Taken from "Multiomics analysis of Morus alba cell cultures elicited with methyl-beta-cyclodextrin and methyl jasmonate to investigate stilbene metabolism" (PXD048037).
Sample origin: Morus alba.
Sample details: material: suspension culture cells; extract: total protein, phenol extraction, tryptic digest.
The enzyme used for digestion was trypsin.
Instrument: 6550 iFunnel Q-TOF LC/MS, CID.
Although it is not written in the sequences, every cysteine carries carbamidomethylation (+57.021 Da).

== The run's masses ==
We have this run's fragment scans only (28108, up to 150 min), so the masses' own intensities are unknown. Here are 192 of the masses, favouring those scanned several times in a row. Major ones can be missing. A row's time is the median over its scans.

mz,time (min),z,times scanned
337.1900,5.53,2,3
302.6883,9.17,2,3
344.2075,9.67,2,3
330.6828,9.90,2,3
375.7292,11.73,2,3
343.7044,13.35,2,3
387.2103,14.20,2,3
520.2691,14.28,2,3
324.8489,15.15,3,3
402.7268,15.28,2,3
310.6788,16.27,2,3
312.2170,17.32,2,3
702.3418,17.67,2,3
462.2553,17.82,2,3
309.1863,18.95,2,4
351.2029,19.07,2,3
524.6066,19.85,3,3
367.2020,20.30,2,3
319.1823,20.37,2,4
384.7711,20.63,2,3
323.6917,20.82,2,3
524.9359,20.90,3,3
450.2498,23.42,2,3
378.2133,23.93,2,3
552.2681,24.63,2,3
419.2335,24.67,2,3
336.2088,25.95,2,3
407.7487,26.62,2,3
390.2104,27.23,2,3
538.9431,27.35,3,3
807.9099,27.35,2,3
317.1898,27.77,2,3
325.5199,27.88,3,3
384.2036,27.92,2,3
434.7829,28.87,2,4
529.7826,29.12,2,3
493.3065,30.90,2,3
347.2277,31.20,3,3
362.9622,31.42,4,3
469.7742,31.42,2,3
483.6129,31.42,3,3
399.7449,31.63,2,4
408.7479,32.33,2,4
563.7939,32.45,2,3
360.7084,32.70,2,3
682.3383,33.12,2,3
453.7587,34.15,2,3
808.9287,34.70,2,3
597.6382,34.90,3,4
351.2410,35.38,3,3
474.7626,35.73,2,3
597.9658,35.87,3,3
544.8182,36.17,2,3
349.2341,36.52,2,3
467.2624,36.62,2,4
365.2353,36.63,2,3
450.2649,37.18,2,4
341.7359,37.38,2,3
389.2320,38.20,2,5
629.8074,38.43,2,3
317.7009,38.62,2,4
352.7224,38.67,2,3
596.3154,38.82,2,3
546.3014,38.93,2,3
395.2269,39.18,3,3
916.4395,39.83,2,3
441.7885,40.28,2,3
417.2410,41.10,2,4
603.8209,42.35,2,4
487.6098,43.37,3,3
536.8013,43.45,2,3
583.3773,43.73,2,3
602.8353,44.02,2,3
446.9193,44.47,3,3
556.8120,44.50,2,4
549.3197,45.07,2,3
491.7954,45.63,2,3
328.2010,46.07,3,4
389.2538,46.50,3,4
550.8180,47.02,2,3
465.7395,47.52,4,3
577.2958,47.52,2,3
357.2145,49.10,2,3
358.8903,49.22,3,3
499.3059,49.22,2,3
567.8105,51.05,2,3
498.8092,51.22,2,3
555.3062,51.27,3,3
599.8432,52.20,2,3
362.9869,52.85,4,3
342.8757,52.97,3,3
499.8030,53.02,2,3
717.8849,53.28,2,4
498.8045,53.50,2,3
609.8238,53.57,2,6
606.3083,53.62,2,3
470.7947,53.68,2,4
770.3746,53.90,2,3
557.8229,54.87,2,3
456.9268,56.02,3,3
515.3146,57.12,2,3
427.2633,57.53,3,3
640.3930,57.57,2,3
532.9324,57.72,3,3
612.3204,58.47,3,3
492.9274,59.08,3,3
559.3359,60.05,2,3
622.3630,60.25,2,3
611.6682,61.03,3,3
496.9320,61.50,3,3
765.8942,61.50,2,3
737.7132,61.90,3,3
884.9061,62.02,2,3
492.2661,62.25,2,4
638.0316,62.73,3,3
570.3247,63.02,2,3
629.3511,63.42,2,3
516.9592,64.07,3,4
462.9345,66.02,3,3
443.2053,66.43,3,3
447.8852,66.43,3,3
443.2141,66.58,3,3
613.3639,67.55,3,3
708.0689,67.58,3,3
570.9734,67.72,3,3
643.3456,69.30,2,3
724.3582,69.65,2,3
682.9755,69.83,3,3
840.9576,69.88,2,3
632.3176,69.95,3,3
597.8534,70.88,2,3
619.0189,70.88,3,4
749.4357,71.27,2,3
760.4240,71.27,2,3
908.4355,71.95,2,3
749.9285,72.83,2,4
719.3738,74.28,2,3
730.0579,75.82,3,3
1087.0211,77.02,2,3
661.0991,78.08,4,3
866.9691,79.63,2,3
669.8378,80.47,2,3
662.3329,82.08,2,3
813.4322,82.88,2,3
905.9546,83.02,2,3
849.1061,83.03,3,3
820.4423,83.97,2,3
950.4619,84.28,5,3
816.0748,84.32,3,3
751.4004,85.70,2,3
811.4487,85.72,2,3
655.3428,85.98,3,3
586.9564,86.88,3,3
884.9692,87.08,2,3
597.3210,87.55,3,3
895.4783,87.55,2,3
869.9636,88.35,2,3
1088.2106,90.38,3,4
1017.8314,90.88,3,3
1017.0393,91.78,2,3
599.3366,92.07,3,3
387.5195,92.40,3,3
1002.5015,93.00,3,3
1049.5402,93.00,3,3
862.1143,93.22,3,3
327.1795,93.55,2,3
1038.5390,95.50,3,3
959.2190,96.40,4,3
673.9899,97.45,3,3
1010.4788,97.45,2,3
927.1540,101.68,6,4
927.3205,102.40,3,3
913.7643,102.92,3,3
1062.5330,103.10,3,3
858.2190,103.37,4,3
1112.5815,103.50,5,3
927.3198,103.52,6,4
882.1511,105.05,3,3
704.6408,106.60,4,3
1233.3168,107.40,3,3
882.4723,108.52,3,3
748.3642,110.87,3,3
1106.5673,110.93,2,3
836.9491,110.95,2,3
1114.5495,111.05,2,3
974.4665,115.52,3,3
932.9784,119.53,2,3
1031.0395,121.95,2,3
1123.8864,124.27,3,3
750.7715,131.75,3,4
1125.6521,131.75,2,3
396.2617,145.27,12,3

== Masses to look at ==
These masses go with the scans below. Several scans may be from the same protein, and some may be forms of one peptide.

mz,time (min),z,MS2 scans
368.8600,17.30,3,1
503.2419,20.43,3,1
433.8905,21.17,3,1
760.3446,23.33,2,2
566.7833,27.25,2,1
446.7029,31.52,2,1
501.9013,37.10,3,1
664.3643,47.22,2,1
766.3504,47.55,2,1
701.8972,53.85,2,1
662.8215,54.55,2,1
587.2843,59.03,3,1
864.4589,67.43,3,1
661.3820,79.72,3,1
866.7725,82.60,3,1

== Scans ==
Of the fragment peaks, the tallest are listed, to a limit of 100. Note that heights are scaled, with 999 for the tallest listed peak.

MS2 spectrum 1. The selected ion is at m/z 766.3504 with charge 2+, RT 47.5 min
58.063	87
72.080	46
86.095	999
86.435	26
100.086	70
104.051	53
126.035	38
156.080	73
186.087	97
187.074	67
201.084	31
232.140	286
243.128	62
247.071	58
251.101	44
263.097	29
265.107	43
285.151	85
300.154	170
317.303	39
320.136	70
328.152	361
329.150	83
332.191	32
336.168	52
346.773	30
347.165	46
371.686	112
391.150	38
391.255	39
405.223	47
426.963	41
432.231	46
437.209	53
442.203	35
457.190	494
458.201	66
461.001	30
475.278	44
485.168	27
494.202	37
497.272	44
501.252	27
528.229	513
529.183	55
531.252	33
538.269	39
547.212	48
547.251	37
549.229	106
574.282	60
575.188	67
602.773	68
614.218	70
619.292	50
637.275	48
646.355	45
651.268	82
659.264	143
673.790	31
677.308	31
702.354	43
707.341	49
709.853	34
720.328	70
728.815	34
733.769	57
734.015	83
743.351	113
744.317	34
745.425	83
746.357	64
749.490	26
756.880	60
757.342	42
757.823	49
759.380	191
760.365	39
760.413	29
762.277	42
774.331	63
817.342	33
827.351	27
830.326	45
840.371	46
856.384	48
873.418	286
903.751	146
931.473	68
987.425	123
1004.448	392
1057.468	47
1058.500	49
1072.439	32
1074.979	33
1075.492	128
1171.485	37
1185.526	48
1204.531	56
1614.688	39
Possible identities: {"[Formyl]-DAIEAMNGQNLDGR": 0.90}
Source protein: Glycine-rich RNA-binding protein 7 (L484_018550, W9QGZ6, Morus notabilis)
Assigned peaks:
imm L/I 86.10
imm M 104.05
GQ internal 186.09
a2+ 187.07
y2+ 232.14
a3+ 300.15
b3+ 328.15
y3+ 347.17
y8++ 437.21
b4+ 457.19
b5+ 528.23
y11++ 602.77
b6+ 659.26
y6+ 702.35
parent-H2O++ 757.34
parent-NH3++ 757.82
y7+ 759.38
b8+ 830.33
y8-NH3+ 856.38
y8+ 873.42
y9-NH3+ 987.43
y9+ 1004.45
y10-H2O+ 1057.47
b10+ 1072.44
y10+ 1075.49
b11+ 1185.53
y11+ 1204.53

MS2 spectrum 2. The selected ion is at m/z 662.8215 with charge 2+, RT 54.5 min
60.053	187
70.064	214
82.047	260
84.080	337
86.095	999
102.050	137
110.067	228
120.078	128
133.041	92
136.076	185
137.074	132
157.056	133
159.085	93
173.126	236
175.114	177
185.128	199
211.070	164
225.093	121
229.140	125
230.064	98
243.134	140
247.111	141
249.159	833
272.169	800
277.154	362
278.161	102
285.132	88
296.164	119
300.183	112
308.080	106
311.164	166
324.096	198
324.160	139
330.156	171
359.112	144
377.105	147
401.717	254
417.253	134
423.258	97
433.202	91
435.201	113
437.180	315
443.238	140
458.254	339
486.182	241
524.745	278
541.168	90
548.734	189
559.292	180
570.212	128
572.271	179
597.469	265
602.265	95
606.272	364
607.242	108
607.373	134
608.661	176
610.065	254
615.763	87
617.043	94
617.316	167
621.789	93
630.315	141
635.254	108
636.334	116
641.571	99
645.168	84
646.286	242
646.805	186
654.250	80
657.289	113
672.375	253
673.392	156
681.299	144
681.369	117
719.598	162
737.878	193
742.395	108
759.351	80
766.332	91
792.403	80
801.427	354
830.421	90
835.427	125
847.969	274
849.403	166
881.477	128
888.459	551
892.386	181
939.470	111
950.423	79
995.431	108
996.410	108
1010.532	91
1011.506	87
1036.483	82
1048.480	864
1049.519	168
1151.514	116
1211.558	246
Possible identities: {"IYCSEITWPR": 0.99}
Source protein: 1-deoxy-D-xylulose-5-phosphate reductoisomerase (DXR, A0A1D8KVV4, Morus alba)
Assigned peaks:
imm P 70.06
imm L/I 86.10
imm C(cam) 133.04
imm Y 136.08
a2+ 249.16
y2+ 272.17
b2+ 277.15
b3+ 437.18
y3+ 458.25
y8++ 524.75
y4+ 559.29
y9++ 606.27
b5-H2O+ 635.25
y5+ 672.38
b6+ 766.33
y6+ 801.43
y7+ 888.46
y8+ 1048.48
y9+ 1211.56

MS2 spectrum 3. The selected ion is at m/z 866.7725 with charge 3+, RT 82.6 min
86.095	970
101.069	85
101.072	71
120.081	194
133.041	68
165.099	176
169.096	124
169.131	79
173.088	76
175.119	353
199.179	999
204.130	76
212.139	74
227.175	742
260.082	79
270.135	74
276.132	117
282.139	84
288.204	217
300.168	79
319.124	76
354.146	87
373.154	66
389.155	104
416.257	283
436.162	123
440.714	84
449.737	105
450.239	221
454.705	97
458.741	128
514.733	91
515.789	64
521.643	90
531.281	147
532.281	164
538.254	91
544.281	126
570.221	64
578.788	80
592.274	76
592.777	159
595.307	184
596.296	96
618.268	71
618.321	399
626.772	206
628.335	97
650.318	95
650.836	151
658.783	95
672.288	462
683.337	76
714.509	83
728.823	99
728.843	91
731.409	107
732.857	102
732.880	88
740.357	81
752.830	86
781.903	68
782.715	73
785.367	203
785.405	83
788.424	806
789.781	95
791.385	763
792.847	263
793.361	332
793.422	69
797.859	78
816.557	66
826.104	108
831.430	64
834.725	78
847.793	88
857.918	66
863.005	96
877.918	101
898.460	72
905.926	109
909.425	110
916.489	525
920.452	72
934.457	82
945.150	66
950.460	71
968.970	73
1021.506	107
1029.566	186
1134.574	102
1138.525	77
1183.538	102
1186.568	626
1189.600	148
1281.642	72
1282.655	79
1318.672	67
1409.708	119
Possible identities: {"ILPADSEHSAIFQCIQGLSDGALR": 0.99}
Source protein: 1-deoxy-D-xylulose-5-phosphate reductoisomerase (DXR, A0A1D8KVV4, Morus alba)
Assigned peaks:
imm L/I 86.10
imm Q 101.07
imm F 120.08
imm C(cam) 133.04
PA internal 169.10
y1+ 175.12
a2+ 199.18
b2+ 227.18
FQ internal 276.13
y2+ 288.20
y4+ 416.26
FQC internal 436.16
y9-H2O++ 449.74
y9-NH3++ 450.24
y9++ 458.74
y5+ 531.28
y11++ 595.31
y6+ 618.32
y12-H2O++ 650.32
y7+ 731.41
y13++ 732.86
b14++ 785.37
y8+ 788.42
y22+++ 791.39
y9-H2O+ 898.46
b16++ 905.93
y9+ 916.49
b17++ 934.46
b9+ 950.46
b10+ 1021.51
y10+ 1029.57
b11+ 1134.57
y22++ 1186.57
y11+ 1189.60
b12+ 1281.64
b12+ 13C 1282.66
b13+ 1409.71

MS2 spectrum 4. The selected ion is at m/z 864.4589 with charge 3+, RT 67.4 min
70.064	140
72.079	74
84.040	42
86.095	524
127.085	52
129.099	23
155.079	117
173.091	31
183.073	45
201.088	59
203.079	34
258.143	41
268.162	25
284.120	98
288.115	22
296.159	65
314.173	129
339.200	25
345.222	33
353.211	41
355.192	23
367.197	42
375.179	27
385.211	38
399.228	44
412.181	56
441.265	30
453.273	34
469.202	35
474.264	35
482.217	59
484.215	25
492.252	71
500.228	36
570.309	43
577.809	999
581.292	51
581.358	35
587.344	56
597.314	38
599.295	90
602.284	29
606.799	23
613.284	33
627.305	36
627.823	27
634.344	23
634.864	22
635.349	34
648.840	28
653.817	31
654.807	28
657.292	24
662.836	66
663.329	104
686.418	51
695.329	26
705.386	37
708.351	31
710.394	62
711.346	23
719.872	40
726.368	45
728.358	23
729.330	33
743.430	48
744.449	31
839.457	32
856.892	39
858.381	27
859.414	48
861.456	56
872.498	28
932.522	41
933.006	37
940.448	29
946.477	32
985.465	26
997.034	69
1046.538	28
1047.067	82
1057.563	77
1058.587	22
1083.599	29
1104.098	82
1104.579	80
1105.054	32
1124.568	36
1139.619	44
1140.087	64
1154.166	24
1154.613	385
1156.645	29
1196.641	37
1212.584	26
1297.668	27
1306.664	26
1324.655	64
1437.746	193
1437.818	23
Possible identities: {"EALADVEEKPEIIPGEQGVIEVAR": 0.99}
Source protein: 1-deoxy-D-xylulose-5-phosphate reductoisomerase (DXR, A0A1D8KVV4, Morus alba)
Assigned peaks:
imm P 70.06
imm V 72.08
imm L/I 86.10
PG-CO internal 127.09
PG internal 155.08
a2+ 173.09
b2-H2O+ 183.07
b2+ 201.09
EK internal 258.14
b3-H2O+ 296.16
b3+ 314.17
y3+ 345.22
b4-H2O+ 367.20
b4+ 385.21
PGEQ internal 412.18
PEII internal 453.27
PGEQG internal 469.20
y4+ 474.26
b5-H2O+ 482.22
y9-NH3++ 492.25
b5+ 500.23
y11++ 577.81
b6-H2O+ 581.29
y5+ 587.34
b6+ 599.30
y12++ 634.34
b12++ 662.84
y6+ 686.42
b7+ 728.36
y7+ 743.43
y17++ 932.52
b9+ 985.47
y18++ 997.03
y10+ 1057.56
y20++ 1104.10
y21++ 1139.62
y11+ 1154.61
b12-H2O+ 1306.66
b12+ 1324.66
b13+ 1437.75

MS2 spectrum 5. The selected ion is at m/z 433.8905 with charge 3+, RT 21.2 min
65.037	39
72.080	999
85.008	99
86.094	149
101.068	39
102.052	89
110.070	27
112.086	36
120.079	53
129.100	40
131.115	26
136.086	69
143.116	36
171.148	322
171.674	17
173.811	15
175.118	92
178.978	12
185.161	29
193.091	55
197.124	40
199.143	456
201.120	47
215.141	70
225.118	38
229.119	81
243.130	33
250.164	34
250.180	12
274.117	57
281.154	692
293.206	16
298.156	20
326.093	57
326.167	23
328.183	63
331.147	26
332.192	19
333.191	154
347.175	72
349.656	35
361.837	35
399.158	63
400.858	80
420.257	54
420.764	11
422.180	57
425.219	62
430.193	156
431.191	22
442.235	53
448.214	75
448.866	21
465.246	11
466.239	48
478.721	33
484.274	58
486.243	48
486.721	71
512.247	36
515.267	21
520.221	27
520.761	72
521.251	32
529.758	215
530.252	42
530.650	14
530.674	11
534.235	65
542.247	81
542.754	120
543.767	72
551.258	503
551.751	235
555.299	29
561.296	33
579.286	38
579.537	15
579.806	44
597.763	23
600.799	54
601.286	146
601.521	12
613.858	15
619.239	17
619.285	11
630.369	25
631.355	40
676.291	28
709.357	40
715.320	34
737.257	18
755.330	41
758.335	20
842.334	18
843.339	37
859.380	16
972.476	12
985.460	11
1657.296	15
Possible identities: {"VVELTCDK[Carbamyl]HR": 0.45, "other": 0.55}
Source protein: 1-deoxy-D-xylulose-5-phosphate reductoisomerase (DXR, A0A1D8KVV4, Morus alba), if the peptide is right
Assigned peaks:
imm V 72.08
imm L/I 86.09
imm H 110.07
imm R-NH3 112.09
a2+ 171.15
y1+ 175.12
b2+ 199.14
VE internal 229.12
b3+ 328.18
y6++ 430.19
y8-H2O++ 542.25
y8++ 551.26
y9++ 600.80
y5+ 758.34
y6+ 859.38
y7+ 972.48

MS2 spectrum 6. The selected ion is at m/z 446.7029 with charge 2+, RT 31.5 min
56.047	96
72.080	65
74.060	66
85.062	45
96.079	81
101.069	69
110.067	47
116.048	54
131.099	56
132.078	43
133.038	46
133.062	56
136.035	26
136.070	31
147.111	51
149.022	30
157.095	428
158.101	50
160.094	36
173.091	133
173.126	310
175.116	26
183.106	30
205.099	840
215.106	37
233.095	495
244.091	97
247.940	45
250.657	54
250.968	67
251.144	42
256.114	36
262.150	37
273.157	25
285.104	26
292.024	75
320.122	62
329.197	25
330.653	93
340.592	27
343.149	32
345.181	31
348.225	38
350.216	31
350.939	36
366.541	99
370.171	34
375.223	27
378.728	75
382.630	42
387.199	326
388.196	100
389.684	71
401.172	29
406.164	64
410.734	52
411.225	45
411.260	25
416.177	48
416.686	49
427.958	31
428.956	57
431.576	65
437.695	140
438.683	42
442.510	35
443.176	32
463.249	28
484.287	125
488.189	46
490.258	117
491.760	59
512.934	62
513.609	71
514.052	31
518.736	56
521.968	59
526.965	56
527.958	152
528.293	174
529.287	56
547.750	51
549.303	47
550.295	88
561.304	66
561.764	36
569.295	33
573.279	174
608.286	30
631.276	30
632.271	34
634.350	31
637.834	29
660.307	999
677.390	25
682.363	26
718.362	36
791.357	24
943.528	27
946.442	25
Possible identities: {"TMSWPDR": 0.90}
Source protein: 1-deoxy-D-xylulose-5-phosphate reductoisomerase (DXR, A0A1D8KVV4, Morus alba)
Assigned peaks:
a1+ 74.06
y1+ 175.12
a2+ 205.10
b2+ 233.10
b3+ 320.12
y5++ 330.65
y3-NH3+ 370.17
y3+ 387.20
parent-H2O++ 437.70
b4-H2O+ 488.19
y4+ 573.28
y5+ 660.31
y6+ 791.36

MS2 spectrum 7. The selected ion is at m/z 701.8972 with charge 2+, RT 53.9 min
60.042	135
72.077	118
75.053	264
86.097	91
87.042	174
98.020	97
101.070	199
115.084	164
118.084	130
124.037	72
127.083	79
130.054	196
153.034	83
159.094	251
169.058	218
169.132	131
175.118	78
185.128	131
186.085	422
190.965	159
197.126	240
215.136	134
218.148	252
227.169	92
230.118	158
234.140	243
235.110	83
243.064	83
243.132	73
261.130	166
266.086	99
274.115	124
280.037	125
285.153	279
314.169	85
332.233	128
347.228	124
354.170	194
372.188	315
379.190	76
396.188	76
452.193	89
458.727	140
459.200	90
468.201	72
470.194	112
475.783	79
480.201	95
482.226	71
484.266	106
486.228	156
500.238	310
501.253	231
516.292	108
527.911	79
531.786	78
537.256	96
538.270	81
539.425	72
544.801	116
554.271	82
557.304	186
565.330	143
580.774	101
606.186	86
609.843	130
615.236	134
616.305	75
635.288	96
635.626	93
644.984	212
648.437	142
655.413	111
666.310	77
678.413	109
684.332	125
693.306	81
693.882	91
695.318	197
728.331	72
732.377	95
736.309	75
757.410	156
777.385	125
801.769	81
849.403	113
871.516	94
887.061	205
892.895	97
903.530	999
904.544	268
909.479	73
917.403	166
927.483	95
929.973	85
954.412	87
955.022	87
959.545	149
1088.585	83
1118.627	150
Possible identities: {"GQVSQPQLAFISK": 0.90}
Source protein: Outer envelope pore protein 37 (L484_020346, W9RFB9, Morus notabilis)
Assigned peaks:
imm V 72.08
imm L/I 86.10
imm Q 101.07
b2-NH3+ 169.06
b2+ 186.09
y2+ 234.14
b3+ 285.15
y3+ 347.23
b4-H2O+ 354.17
b4+ 372.19
b5-H2O+ 482.23
b5+ 500.24
y9++ 516.29
PQLAF internal 557.30
y5+ 565.33
y6+ 678.41
y8+ 903.53
b9+ 909.48
y10+ 1118.63

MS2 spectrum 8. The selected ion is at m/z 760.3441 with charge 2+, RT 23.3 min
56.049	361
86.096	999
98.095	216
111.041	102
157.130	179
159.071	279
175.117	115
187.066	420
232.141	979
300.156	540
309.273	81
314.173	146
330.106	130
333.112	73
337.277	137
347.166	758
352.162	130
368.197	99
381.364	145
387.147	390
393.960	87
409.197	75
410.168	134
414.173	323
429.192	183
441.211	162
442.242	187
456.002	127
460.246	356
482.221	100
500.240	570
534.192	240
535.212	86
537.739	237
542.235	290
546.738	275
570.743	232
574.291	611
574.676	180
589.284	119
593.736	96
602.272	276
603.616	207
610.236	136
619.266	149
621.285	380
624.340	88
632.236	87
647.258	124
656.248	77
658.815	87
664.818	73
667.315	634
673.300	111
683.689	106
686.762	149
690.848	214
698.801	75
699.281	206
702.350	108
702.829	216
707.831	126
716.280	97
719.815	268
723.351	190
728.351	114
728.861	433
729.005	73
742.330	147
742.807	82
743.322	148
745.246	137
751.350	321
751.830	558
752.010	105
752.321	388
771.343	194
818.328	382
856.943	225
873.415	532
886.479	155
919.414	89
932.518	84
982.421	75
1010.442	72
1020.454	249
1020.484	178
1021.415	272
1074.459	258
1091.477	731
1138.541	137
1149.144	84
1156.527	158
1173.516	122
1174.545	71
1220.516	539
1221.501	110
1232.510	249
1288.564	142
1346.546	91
Against scan 1, the neutral mass is about 12.01 Da lighter. Shared peaks include that scan's y2+, y3+, y6+ and y8+. Moved by the same mass: that scan's b6+ to 647.26, b8+ to 818.33, b11+ to 1173.52.
Possible identities: {"DAIEAM[Oxidation]NGQNLDGR": 0.99}
Source protein: Glycine-rich RNA-binding protein 7 (L484_018550, W9QGZ6, Morus notabilis)
Assigned peaks:
imm L/I 86.10
y1+ 175.12
y2+ 232.14
b3+ 300.16
y3+ 347.17
NGQN internal 414.17
b4+ 429.19
y4-H2O+ 442.24
y4+ 460.25
b5-H2O+ 482.22
b5+ 500.24
y10-NH3++ 537.74
y5+ 574.29
b6+ 647.26
y12++ 667.32
y6+ 702.35
y13++ 702.83
parent-H2O++ 751.35
parent-NH3++ 751.83
b8+ 818.33
y8+ 873.42
y9+ 1020.45
y10-NH3+ 1074.46
y10+ 1091.48
y11-CH4SO+ 1156.53
b11+ 1173.52
y11+ 1220.52
b12+ 1288.56

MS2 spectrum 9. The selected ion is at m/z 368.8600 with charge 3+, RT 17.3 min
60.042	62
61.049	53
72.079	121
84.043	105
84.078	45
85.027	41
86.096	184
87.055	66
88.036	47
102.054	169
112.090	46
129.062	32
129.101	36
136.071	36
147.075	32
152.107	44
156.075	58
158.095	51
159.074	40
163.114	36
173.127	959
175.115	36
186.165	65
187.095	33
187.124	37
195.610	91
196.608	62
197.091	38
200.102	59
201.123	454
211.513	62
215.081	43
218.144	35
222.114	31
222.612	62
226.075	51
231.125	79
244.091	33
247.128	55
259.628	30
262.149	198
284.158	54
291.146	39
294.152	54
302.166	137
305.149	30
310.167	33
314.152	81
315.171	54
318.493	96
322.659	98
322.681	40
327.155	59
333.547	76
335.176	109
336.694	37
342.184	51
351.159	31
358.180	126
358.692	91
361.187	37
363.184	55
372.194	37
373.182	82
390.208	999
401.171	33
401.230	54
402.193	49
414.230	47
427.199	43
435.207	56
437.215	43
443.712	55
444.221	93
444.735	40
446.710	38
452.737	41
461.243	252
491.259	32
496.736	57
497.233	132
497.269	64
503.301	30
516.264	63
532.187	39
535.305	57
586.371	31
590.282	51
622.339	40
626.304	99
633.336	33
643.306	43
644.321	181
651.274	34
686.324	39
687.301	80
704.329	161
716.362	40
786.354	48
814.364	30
Possible identities: {"SITVNEAQSR": 0.99}
Source protein: Glycine-rich RNA-binding protein 7 (L484_018550, W9QGZ6, Morus notabilis)
Assigned peaks:
imm V 72.08
imm E-H2O 84.04
imm L/I 86.10
imm N 87.06
imm E 102.05
a2+ 173.13
y1+ 175.12
y3-NH3++ 187.10
y3++ 195.61
AQ internal 200.10
b2+ 201.12
y4-NH3++ 222.61
y4++ 231.13
NE internal 244.09
y2+ 262.15
b3-H2O+ 284.16
b3+ 302.17
parent-NH3+++ 363.18
y3-H2O+ 372.19
y3-NH3+ 373.18
y3+ 390.21
y4-NH3+ 444.22
y4+ 461.24
b5-H2O+ 497.27
y5+ 590.28
b6-H2O+ 626.30
b6+ 644.32
y6-H2O+ 686.32
y6-NH3+ 687.30
y6+ 704.33

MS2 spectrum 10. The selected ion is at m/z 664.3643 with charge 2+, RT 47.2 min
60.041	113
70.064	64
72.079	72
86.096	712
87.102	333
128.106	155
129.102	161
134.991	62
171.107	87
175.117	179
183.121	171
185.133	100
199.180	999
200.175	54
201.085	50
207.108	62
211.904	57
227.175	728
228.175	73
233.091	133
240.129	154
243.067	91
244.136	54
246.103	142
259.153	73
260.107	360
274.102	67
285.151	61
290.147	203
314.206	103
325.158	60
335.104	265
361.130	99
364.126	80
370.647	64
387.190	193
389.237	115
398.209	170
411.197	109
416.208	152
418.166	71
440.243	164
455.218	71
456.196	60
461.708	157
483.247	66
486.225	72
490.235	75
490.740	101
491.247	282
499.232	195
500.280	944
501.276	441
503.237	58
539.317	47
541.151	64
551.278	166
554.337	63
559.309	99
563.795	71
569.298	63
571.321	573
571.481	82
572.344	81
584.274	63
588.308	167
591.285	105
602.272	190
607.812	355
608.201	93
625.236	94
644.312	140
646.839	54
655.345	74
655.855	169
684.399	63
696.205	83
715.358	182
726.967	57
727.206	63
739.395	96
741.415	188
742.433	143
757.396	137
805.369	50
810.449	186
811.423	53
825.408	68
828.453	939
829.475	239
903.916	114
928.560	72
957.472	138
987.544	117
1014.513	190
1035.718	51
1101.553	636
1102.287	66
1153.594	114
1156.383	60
Possible identities: {"LLSGESGIAPIDR": 0.99}
Source protein: 3-oxoacyl-[acyl-carrier-protein] synthase (L484_021702, W9S6R3, Morus notabilis)
Assigned peaks:
imm P 70.06
imm L/I 86.10
y1+ 175.12
a2+ 199.18
b2+ 227.18
SGE internal 274.10
y2+ 290.15
b3+ 314.21
y4-NH3+ 483.25
b5+ 500.28
y11++ 551.28
b6-H2O+ 569.30
y5+ 571.32
y12++ 607.81
b7+ 644.31
parent-H2O++ 655.35
parent-NH3++ 655.86
y6+ 684.40
b8-H2O+ 739.40
y7+ 741.42
b8+ 757.40
b9-H2O+ 810.45
y8-NH3+ 811.42
b9+ 828.45
y10+ 1014.51
y11+ 1101.55
b12+ 1153.59

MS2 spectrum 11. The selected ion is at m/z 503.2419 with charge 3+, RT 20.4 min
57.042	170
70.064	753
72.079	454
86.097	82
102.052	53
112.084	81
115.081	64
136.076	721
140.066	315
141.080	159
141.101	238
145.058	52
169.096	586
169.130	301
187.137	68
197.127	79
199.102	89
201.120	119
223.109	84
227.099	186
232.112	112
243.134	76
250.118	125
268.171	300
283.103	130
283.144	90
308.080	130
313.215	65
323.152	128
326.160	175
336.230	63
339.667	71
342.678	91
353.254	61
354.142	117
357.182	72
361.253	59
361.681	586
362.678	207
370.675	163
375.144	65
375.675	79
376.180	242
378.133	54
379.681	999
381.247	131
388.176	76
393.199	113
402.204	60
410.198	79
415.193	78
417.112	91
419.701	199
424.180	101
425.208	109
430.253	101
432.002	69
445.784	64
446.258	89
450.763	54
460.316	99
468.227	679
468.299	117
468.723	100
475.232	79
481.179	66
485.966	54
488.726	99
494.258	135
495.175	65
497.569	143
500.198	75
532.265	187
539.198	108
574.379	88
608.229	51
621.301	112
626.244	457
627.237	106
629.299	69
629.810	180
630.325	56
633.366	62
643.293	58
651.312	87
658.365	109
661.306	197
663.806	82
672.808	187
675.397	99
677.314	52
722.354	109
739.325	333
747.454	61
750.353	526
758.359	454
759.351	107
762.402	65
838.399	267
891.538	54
Possible identities: {"YSSR[Methyl]GGGAPEGNWR": 0.35, "other": 0.65}
Source protein: Glycine-rich RNA-binding protein 7 (L484_018550, W9QGZ6, Morus notabilis), if the peptide is right
Assigned peaks:
imm P 70.06
imm Y 136.08
a2+ 223.11
b5++ 283.14
y6-H2O++ 370.68
b8++ 375.68
y6++ 379.68
y3+ 475.23
b10++ 488.73
parent-NH3+++ 497.57
y4+ 532.27
y12++ 629.30
y5-H2O+ 643.29
y5+ 661.31
y13-H2O++ 663.81
a8+ 722.35
b8+ 750.35
y6+ 758.36

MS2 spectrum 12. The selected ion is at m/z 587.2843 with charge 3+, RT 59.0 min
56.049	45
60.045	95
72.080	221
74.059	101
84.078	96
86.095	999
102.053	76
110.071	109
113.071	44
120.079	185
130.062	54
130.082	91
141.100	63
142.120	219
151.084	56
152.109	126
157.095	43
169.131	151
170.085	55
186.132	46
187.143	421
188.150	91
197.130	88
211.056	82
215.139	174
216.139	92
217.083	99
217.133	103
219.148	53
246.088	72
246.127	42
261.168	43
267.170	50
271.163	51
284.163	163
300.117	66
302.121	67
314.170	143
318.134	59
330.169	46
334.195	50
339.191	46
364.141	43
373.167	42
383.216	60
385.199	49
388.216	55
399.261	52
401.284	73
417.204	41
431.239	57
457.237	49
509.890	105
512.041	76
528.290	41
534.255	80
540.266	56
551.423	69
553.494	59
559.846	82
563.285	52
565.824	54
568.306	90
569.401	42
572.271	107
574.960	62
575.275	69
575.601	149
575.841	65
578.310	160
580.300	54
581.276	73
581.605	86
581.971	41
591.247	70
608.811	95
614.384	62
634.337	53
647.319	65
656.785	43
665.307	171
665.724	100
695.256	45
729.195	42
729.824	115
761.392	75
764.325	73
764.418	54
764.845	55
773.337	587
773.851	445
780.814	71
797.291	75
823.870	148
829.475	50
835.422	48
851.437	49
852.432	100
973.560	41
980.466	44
Possible identities: {"LTSEFDSESSVFFHK": 0.90}
Source protein: Outer envelope pore protein 37 (L484_020346, W9RFB9, Morus notabilis)
Assigned peaks:
imm S 60.05
imm V 72.08
y1++ 74.06
imm L/I 86.10
imm H 110.07
imm F 120.08
a2+ 187.14
b2-H2O+ 197.13
b2+ 215.14
SE internal 217.08
b3-H2O+ 284.16
y5++ 339.19
y3+ 431.24
y9++ 534.26
y4+ 578.31
parent-H2O+++ 581.28
parent-NH3+++ 581.61
y11-NH3++ 656.79
y11++ 665.31
y12++ 729.82
y6+ 764.42
y13-NH3++ 764.85
y13++ 773.34
y14++ 823.87
y7+ 851.44
y8+ 980.47

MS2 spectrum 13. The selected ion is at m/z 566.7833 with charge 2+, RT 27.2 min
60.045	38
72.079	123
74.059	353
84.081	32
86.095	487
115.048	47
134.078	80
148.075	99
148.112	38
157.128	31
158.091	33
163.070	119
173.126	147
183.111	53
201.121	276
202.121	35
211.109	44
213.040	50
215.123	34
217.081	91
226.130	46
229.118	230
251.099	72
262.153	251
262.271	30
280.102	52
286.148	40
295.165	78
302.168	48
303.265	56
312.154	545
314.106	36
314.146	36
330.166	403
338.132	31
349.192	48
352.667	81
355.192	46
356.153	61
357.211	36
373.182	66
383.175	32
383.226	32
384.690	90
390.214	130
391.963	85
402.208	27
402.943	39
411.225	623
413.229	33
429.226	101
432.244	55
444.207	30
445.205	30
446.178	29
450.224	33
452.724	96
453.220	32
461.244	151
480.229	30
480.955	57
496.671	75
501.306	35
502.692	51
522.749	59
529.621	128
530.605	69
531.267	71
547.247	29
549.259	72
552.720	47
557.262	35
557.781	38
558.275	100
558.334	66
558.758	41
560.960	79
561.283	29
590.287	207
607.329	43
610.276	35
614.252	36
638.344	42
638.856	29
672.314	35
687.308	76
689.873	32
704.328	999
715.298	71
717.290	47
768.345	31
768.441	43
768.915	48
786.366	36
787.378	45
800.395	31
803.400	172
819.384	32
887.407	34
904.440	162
Against scan 9, the neutral mass is about 27.99 Da heavier. Recurring here: scan 9's y2+, y3+, y4+, y5+ and y6+. Shifted by that mass: that scan's b2+ to 229.12, b3+ to 330.17, b6+ to 672.31.
Possible identities: {"[Formyl]-SITVNEAQSR": 0.85, "other": 0.15}
Source protein: Glycine-rich RNA-binding protein 7 (L484_018550, W9QGZ6, Morus notabilis)
Assigned peaks:
imm S 60.05
imm V 72.08
imm T 74.06
imm L/I 86.10
y1-NH3+ 158.09
a2+ 201.12
b2-H2O+ 211.11
b2+ 229.12
y2+ 262.15
a3+ 302.17
b3-H2O+ 312.15
b3+ 330.17
y6++ 352.67
y3-NH3+ 373.18
y3+ 390.21
y7++ 402.21
b4-H2O+ 411.23
b4+ 429.23
y8-NH3++ 444.21
y8++ 452.72
y4+ 461.24
parent-H2O++ 557.78
parent-NH3++ 558.28
y5+ 590.29
b6+ 672.31
y6-NH3+ 687.31
y6+ 704.33
y7-NH3+ 786.37
y7+ 803.40
y8-NH3+ 887.41
y8+ 904.44

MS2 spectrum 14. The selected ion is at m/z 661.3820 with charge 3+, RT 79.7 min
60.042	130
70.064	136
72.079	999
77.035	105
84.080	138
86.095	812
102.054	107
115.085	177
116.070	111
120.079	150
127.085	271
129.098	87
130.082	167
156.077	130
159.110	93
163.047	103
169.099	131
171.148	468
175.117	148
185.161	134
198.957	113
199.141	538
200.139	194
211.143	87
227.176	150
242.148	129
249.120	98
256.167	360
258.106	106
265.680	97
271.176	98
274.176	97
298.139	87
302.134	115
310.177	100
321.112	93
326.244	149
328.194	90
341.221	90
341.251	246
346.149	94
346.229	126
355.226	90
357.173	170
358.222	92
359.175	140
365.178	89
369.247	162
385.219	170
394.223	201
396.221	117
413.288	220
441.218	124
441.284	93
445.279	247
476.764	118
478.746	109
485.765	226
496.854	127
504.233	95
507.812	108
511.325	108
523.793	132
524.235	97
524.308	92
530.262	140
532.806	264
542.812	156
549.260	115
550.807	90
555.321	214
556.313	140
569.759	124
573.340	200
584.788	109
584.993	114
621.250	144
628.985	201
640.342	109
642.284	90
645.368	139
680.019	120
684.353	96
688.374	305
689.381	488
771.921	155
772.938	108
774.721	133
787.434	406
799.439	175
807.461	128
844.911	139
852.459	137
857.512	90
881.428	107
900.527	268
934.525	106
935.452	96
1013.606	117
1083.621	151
Possible identities: {"VVGLAAGSNVTLLVDQVK[Carbamyl]R": 0.85, "other": 0.15}
Source protein: 1-deoxy-D-xylulose-5-phosphate reductoisomerase (DXR, A0A1D8KVV4, Morus alba)
Assigned peaks:
imm V 72.08
imm L/I 86.10
a2+ 171.15
y1+ 175.12
b2+ 199.14
GLA internal 242.15
b3+ 256.17
LLV internal 326.24
a4+ 341.25
b4+ 369.25
y6-H2O++ 385.22
y6++ 394.22
y3+ 445.28
b6+ 511.33
y4-NH3+ 556.31
y4+ 573.34
y5+ 688.37
y14++ 771.92
y6+ 787.43
y15++ 807.46
y7+ 900.53
y8+ 1013.61

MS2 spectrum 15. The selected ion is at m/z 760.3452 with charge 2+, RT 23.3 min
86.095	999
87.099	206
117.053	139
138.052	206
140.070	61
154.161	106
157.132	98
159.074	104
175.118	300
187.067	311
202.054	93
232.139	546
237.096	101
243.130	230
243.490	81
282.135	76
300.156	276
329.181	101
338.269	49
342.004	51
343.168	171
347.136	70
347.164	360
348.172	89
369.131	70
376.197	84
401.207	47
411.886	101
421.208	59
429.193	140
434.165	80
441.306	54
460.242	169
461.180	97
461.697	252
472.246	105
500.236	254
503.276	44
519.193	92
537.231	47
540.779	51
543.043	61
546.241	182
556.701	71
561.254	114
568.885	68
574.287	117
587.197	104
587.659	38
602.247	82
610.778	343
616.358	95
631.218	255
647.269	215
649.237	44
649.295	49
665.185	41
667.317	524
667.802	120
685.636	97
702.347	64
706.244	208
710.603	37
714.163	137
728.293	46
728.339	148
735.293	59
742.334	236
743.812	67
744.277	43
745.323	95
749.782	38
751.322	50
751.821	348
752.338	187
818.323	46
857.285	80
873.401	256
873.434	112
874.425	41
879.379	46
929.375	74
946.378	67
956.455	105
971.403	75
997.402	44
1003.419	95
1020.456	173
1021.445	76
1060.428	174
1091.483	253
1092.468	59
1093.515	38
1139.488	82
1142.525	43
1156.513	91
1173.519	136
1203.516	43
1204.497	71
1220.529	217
The same precursor as scan 8 and at about the same time. The peaks in common include scan 8's y4+, y5+, y6+, y8+, y9+, y10+, y11+ and y12++.
Possible identities: {"DAIEAM[Oxidation]NGQNLDGR": 0.99}
Source protein: Glycine-rich RNA-binding protein 7 (L484_018550, W9QGZ6, Morus notabilis)
Assigned peaks:
imm L/I 86.10
imm L/I 13C 87.10
a2+ 159.07
y1+ 175.12
b2+ 187.07
y2+ 232.14
IE internal 243.13
b3+ 300.16
y3+ 347.16
b4+ 429.19
y4+ 460.24
b5+ 500.24
y10-H2O++ 537.23
y10++ 546.24
y5+ 574.29
y11-NH3++ 602.25
y11++ 610.78
b6+ 647.27
y12++ 667.32
y6+ 702.35
parent-CH4SO++ 728.34
y7-NH3+ 742.33
b7-NH3+ 744.28
parent-H2O++ 751.32
parent-NH3++ 751.82
b8+ 818.32
y8+ 873.40
b9-NH3+ 929.38
b9+ 946.38
y9-NH3+ 1003.42
y9+ 1020.46
b10+ 1060.43
y10+ 1091.48
b11-NH3+ 1156.51
b11+ 1173.52
y11-NH3+ 1203.52
y11+ 1220.53

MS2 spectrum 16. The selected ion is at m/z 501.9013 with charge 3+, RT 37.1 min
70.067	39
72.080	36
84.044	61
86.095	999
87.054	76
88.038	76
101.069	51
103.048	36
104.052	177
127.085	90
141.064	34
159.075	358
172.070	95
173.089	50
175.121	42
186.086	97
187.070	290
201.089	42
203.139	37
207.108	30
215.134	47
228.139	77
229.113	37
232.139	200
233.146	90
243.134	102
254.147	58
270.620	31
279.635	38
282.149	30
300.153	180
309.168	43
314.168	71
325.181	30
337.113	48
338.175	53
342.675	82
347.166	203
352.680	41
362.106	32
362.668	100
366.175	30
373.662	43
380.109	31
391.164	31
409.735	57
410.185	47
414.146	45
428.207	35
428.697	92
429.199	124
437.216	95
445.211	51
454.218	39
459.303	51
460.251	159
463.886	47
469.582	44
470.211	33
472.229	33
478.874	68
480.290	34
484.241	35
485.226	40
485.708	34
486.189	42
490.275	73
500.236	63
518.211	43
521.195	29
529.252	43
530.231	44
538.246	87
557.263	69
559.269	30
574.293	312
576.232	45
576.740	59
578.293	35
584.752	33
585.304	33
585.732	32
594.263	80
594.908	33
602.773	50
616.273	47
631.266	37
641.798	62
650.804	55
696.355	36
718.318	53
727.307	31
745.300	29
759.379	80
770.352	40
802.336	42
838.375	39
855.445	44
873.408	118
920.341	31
Against scan 8, this peptide measures about 15.99 Da lighter. Shared peaks include that scan's b4+, b5+, y1+, y2+, y3+, y4+, y5+ and y8+. Moved by the same mass: that scan's b6+ to 631.27, b8+ to 802.34.
Possible identities: {"DAIEAMNGQNLDGR": 0.99}
Source protein: Glycine-rich RNA-binding protein 7 (L484_018550, W9QGZ6, Morus notabilis)
Assigned peaks:
imm E-H2O 84.04
imm L/I 86.10
imm N 87.05
a1+ 88.04
imm Q 101.07
imm M 104.05
a2+ 159.08
NG internal 172.07
y1+ 175.12
GQ internal 186.09
b2+ 187.07
y2+ 232.14
IE internal 243.13
b3-H2O+ 282.15
b3+ 300.15
AIE internal 314.17
y6-H2O++ 342.68
y3+ 347.17
y8-H2O++ 428.21
y8-NH3++ 428.70
b4+ 429.20
y8++ 437.22
IEAM internal 445.21
y4+ 460.25
b5+ 500.24
y10-H2O++ 529.25
y10++ 538.25
y5-NH3+ 557.26
y5+ 574.29
y11-NH3++ 594.26
y11++ 602.77
b6+ 631.27
y12-NH3++ 650.80
b7-H2O+ 727.31
y7+ 759.38
b8+ 802.34
y8+ 873.41

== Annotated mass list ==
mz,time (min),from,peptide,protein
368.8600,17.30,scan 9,SITVNEAQSR,Glycine-rich RNA-binding protein 7 (W9QGZ6)
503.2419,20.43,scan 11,YSSR[Methyl]GGGAPEGNWR (only a guess),"Glycine-rich RNA-binding protein 7 (W9QGZ6), if the peptide is right"
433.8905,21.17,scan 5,VVELTCDK[Carbamyl]HR (only a guess),"DXR, if the peptide is right"
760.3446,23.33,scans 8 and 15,DAIEAM[Oxidation]NGQNLDGR,Glycine-rich RNA-binding protein 7 (W9QGZ6)
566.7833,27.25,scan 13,[Formyl]-SITVNEAQSR,Glycine-rich RNA-binding protein 7 (W9QGZ6)
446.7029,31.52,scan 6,TMSWPDR,DXR
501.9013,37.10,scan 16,DAIEAMNGQNLDGR,Glycine-rich RNA-binding protein 7 (W9QGZ6)
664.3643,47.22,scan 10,LLSGESGIAPIDR,3-oxoacyl-[acyl-carrier-protein] synthase (W9S6R3)
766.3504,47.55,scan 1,[Formyl]-DAIEAMNGQNLDGR,Glycine-rich RNA-binding protein 7 (W9QGZ6)
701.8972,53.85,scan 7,GQVSQPQLAFISK,Outer envelope pore protein 37 (W9RFB9)
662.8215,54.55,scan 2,IYCSEITWPR,DXR
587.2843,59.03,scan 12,LTSEFDSESSVFFHK,Outer envelope pore protein 37 (W9RFB9)
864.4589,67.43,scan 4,EALADVEEKPEIIPGEQGVIEVAR,DXR
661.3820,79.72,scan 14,VVGLAAGSNVTLLVDQVK[Carbamyl]R,DXR
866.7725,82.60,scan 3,ILPADSEHSAIFQCIQGLSDGALR,DXR

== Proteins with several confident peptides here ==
- Scans 1, 8, 9, 13, 15 and 16: 2 peptides of Glycine-rich RNA-binding protein 7 (L484_018550, W9QGZ6, Morus notabilis). These scans cover residues 79-102 of its 183 residues. Scan 11 may belong here too.
- Scans 2, 3, 4, 6 and 14: 5 peptides of 1-deoxy-D-xylulose-5-phosphate reductoisomerase (DXR, A0A1D8KVV4, Morus alba). These scans cover residues 103-121, 140-163, 219-242 and 346-362 of its 471 residues. Scan 5 may belong here too.
- Scans 7 and 12: 2 peptides of Outer envelope pore protein 37 (L484_020346, W9RFB9, Morus notabilis). These scans cover residues 48-62 and 84-96 of its 333 residues.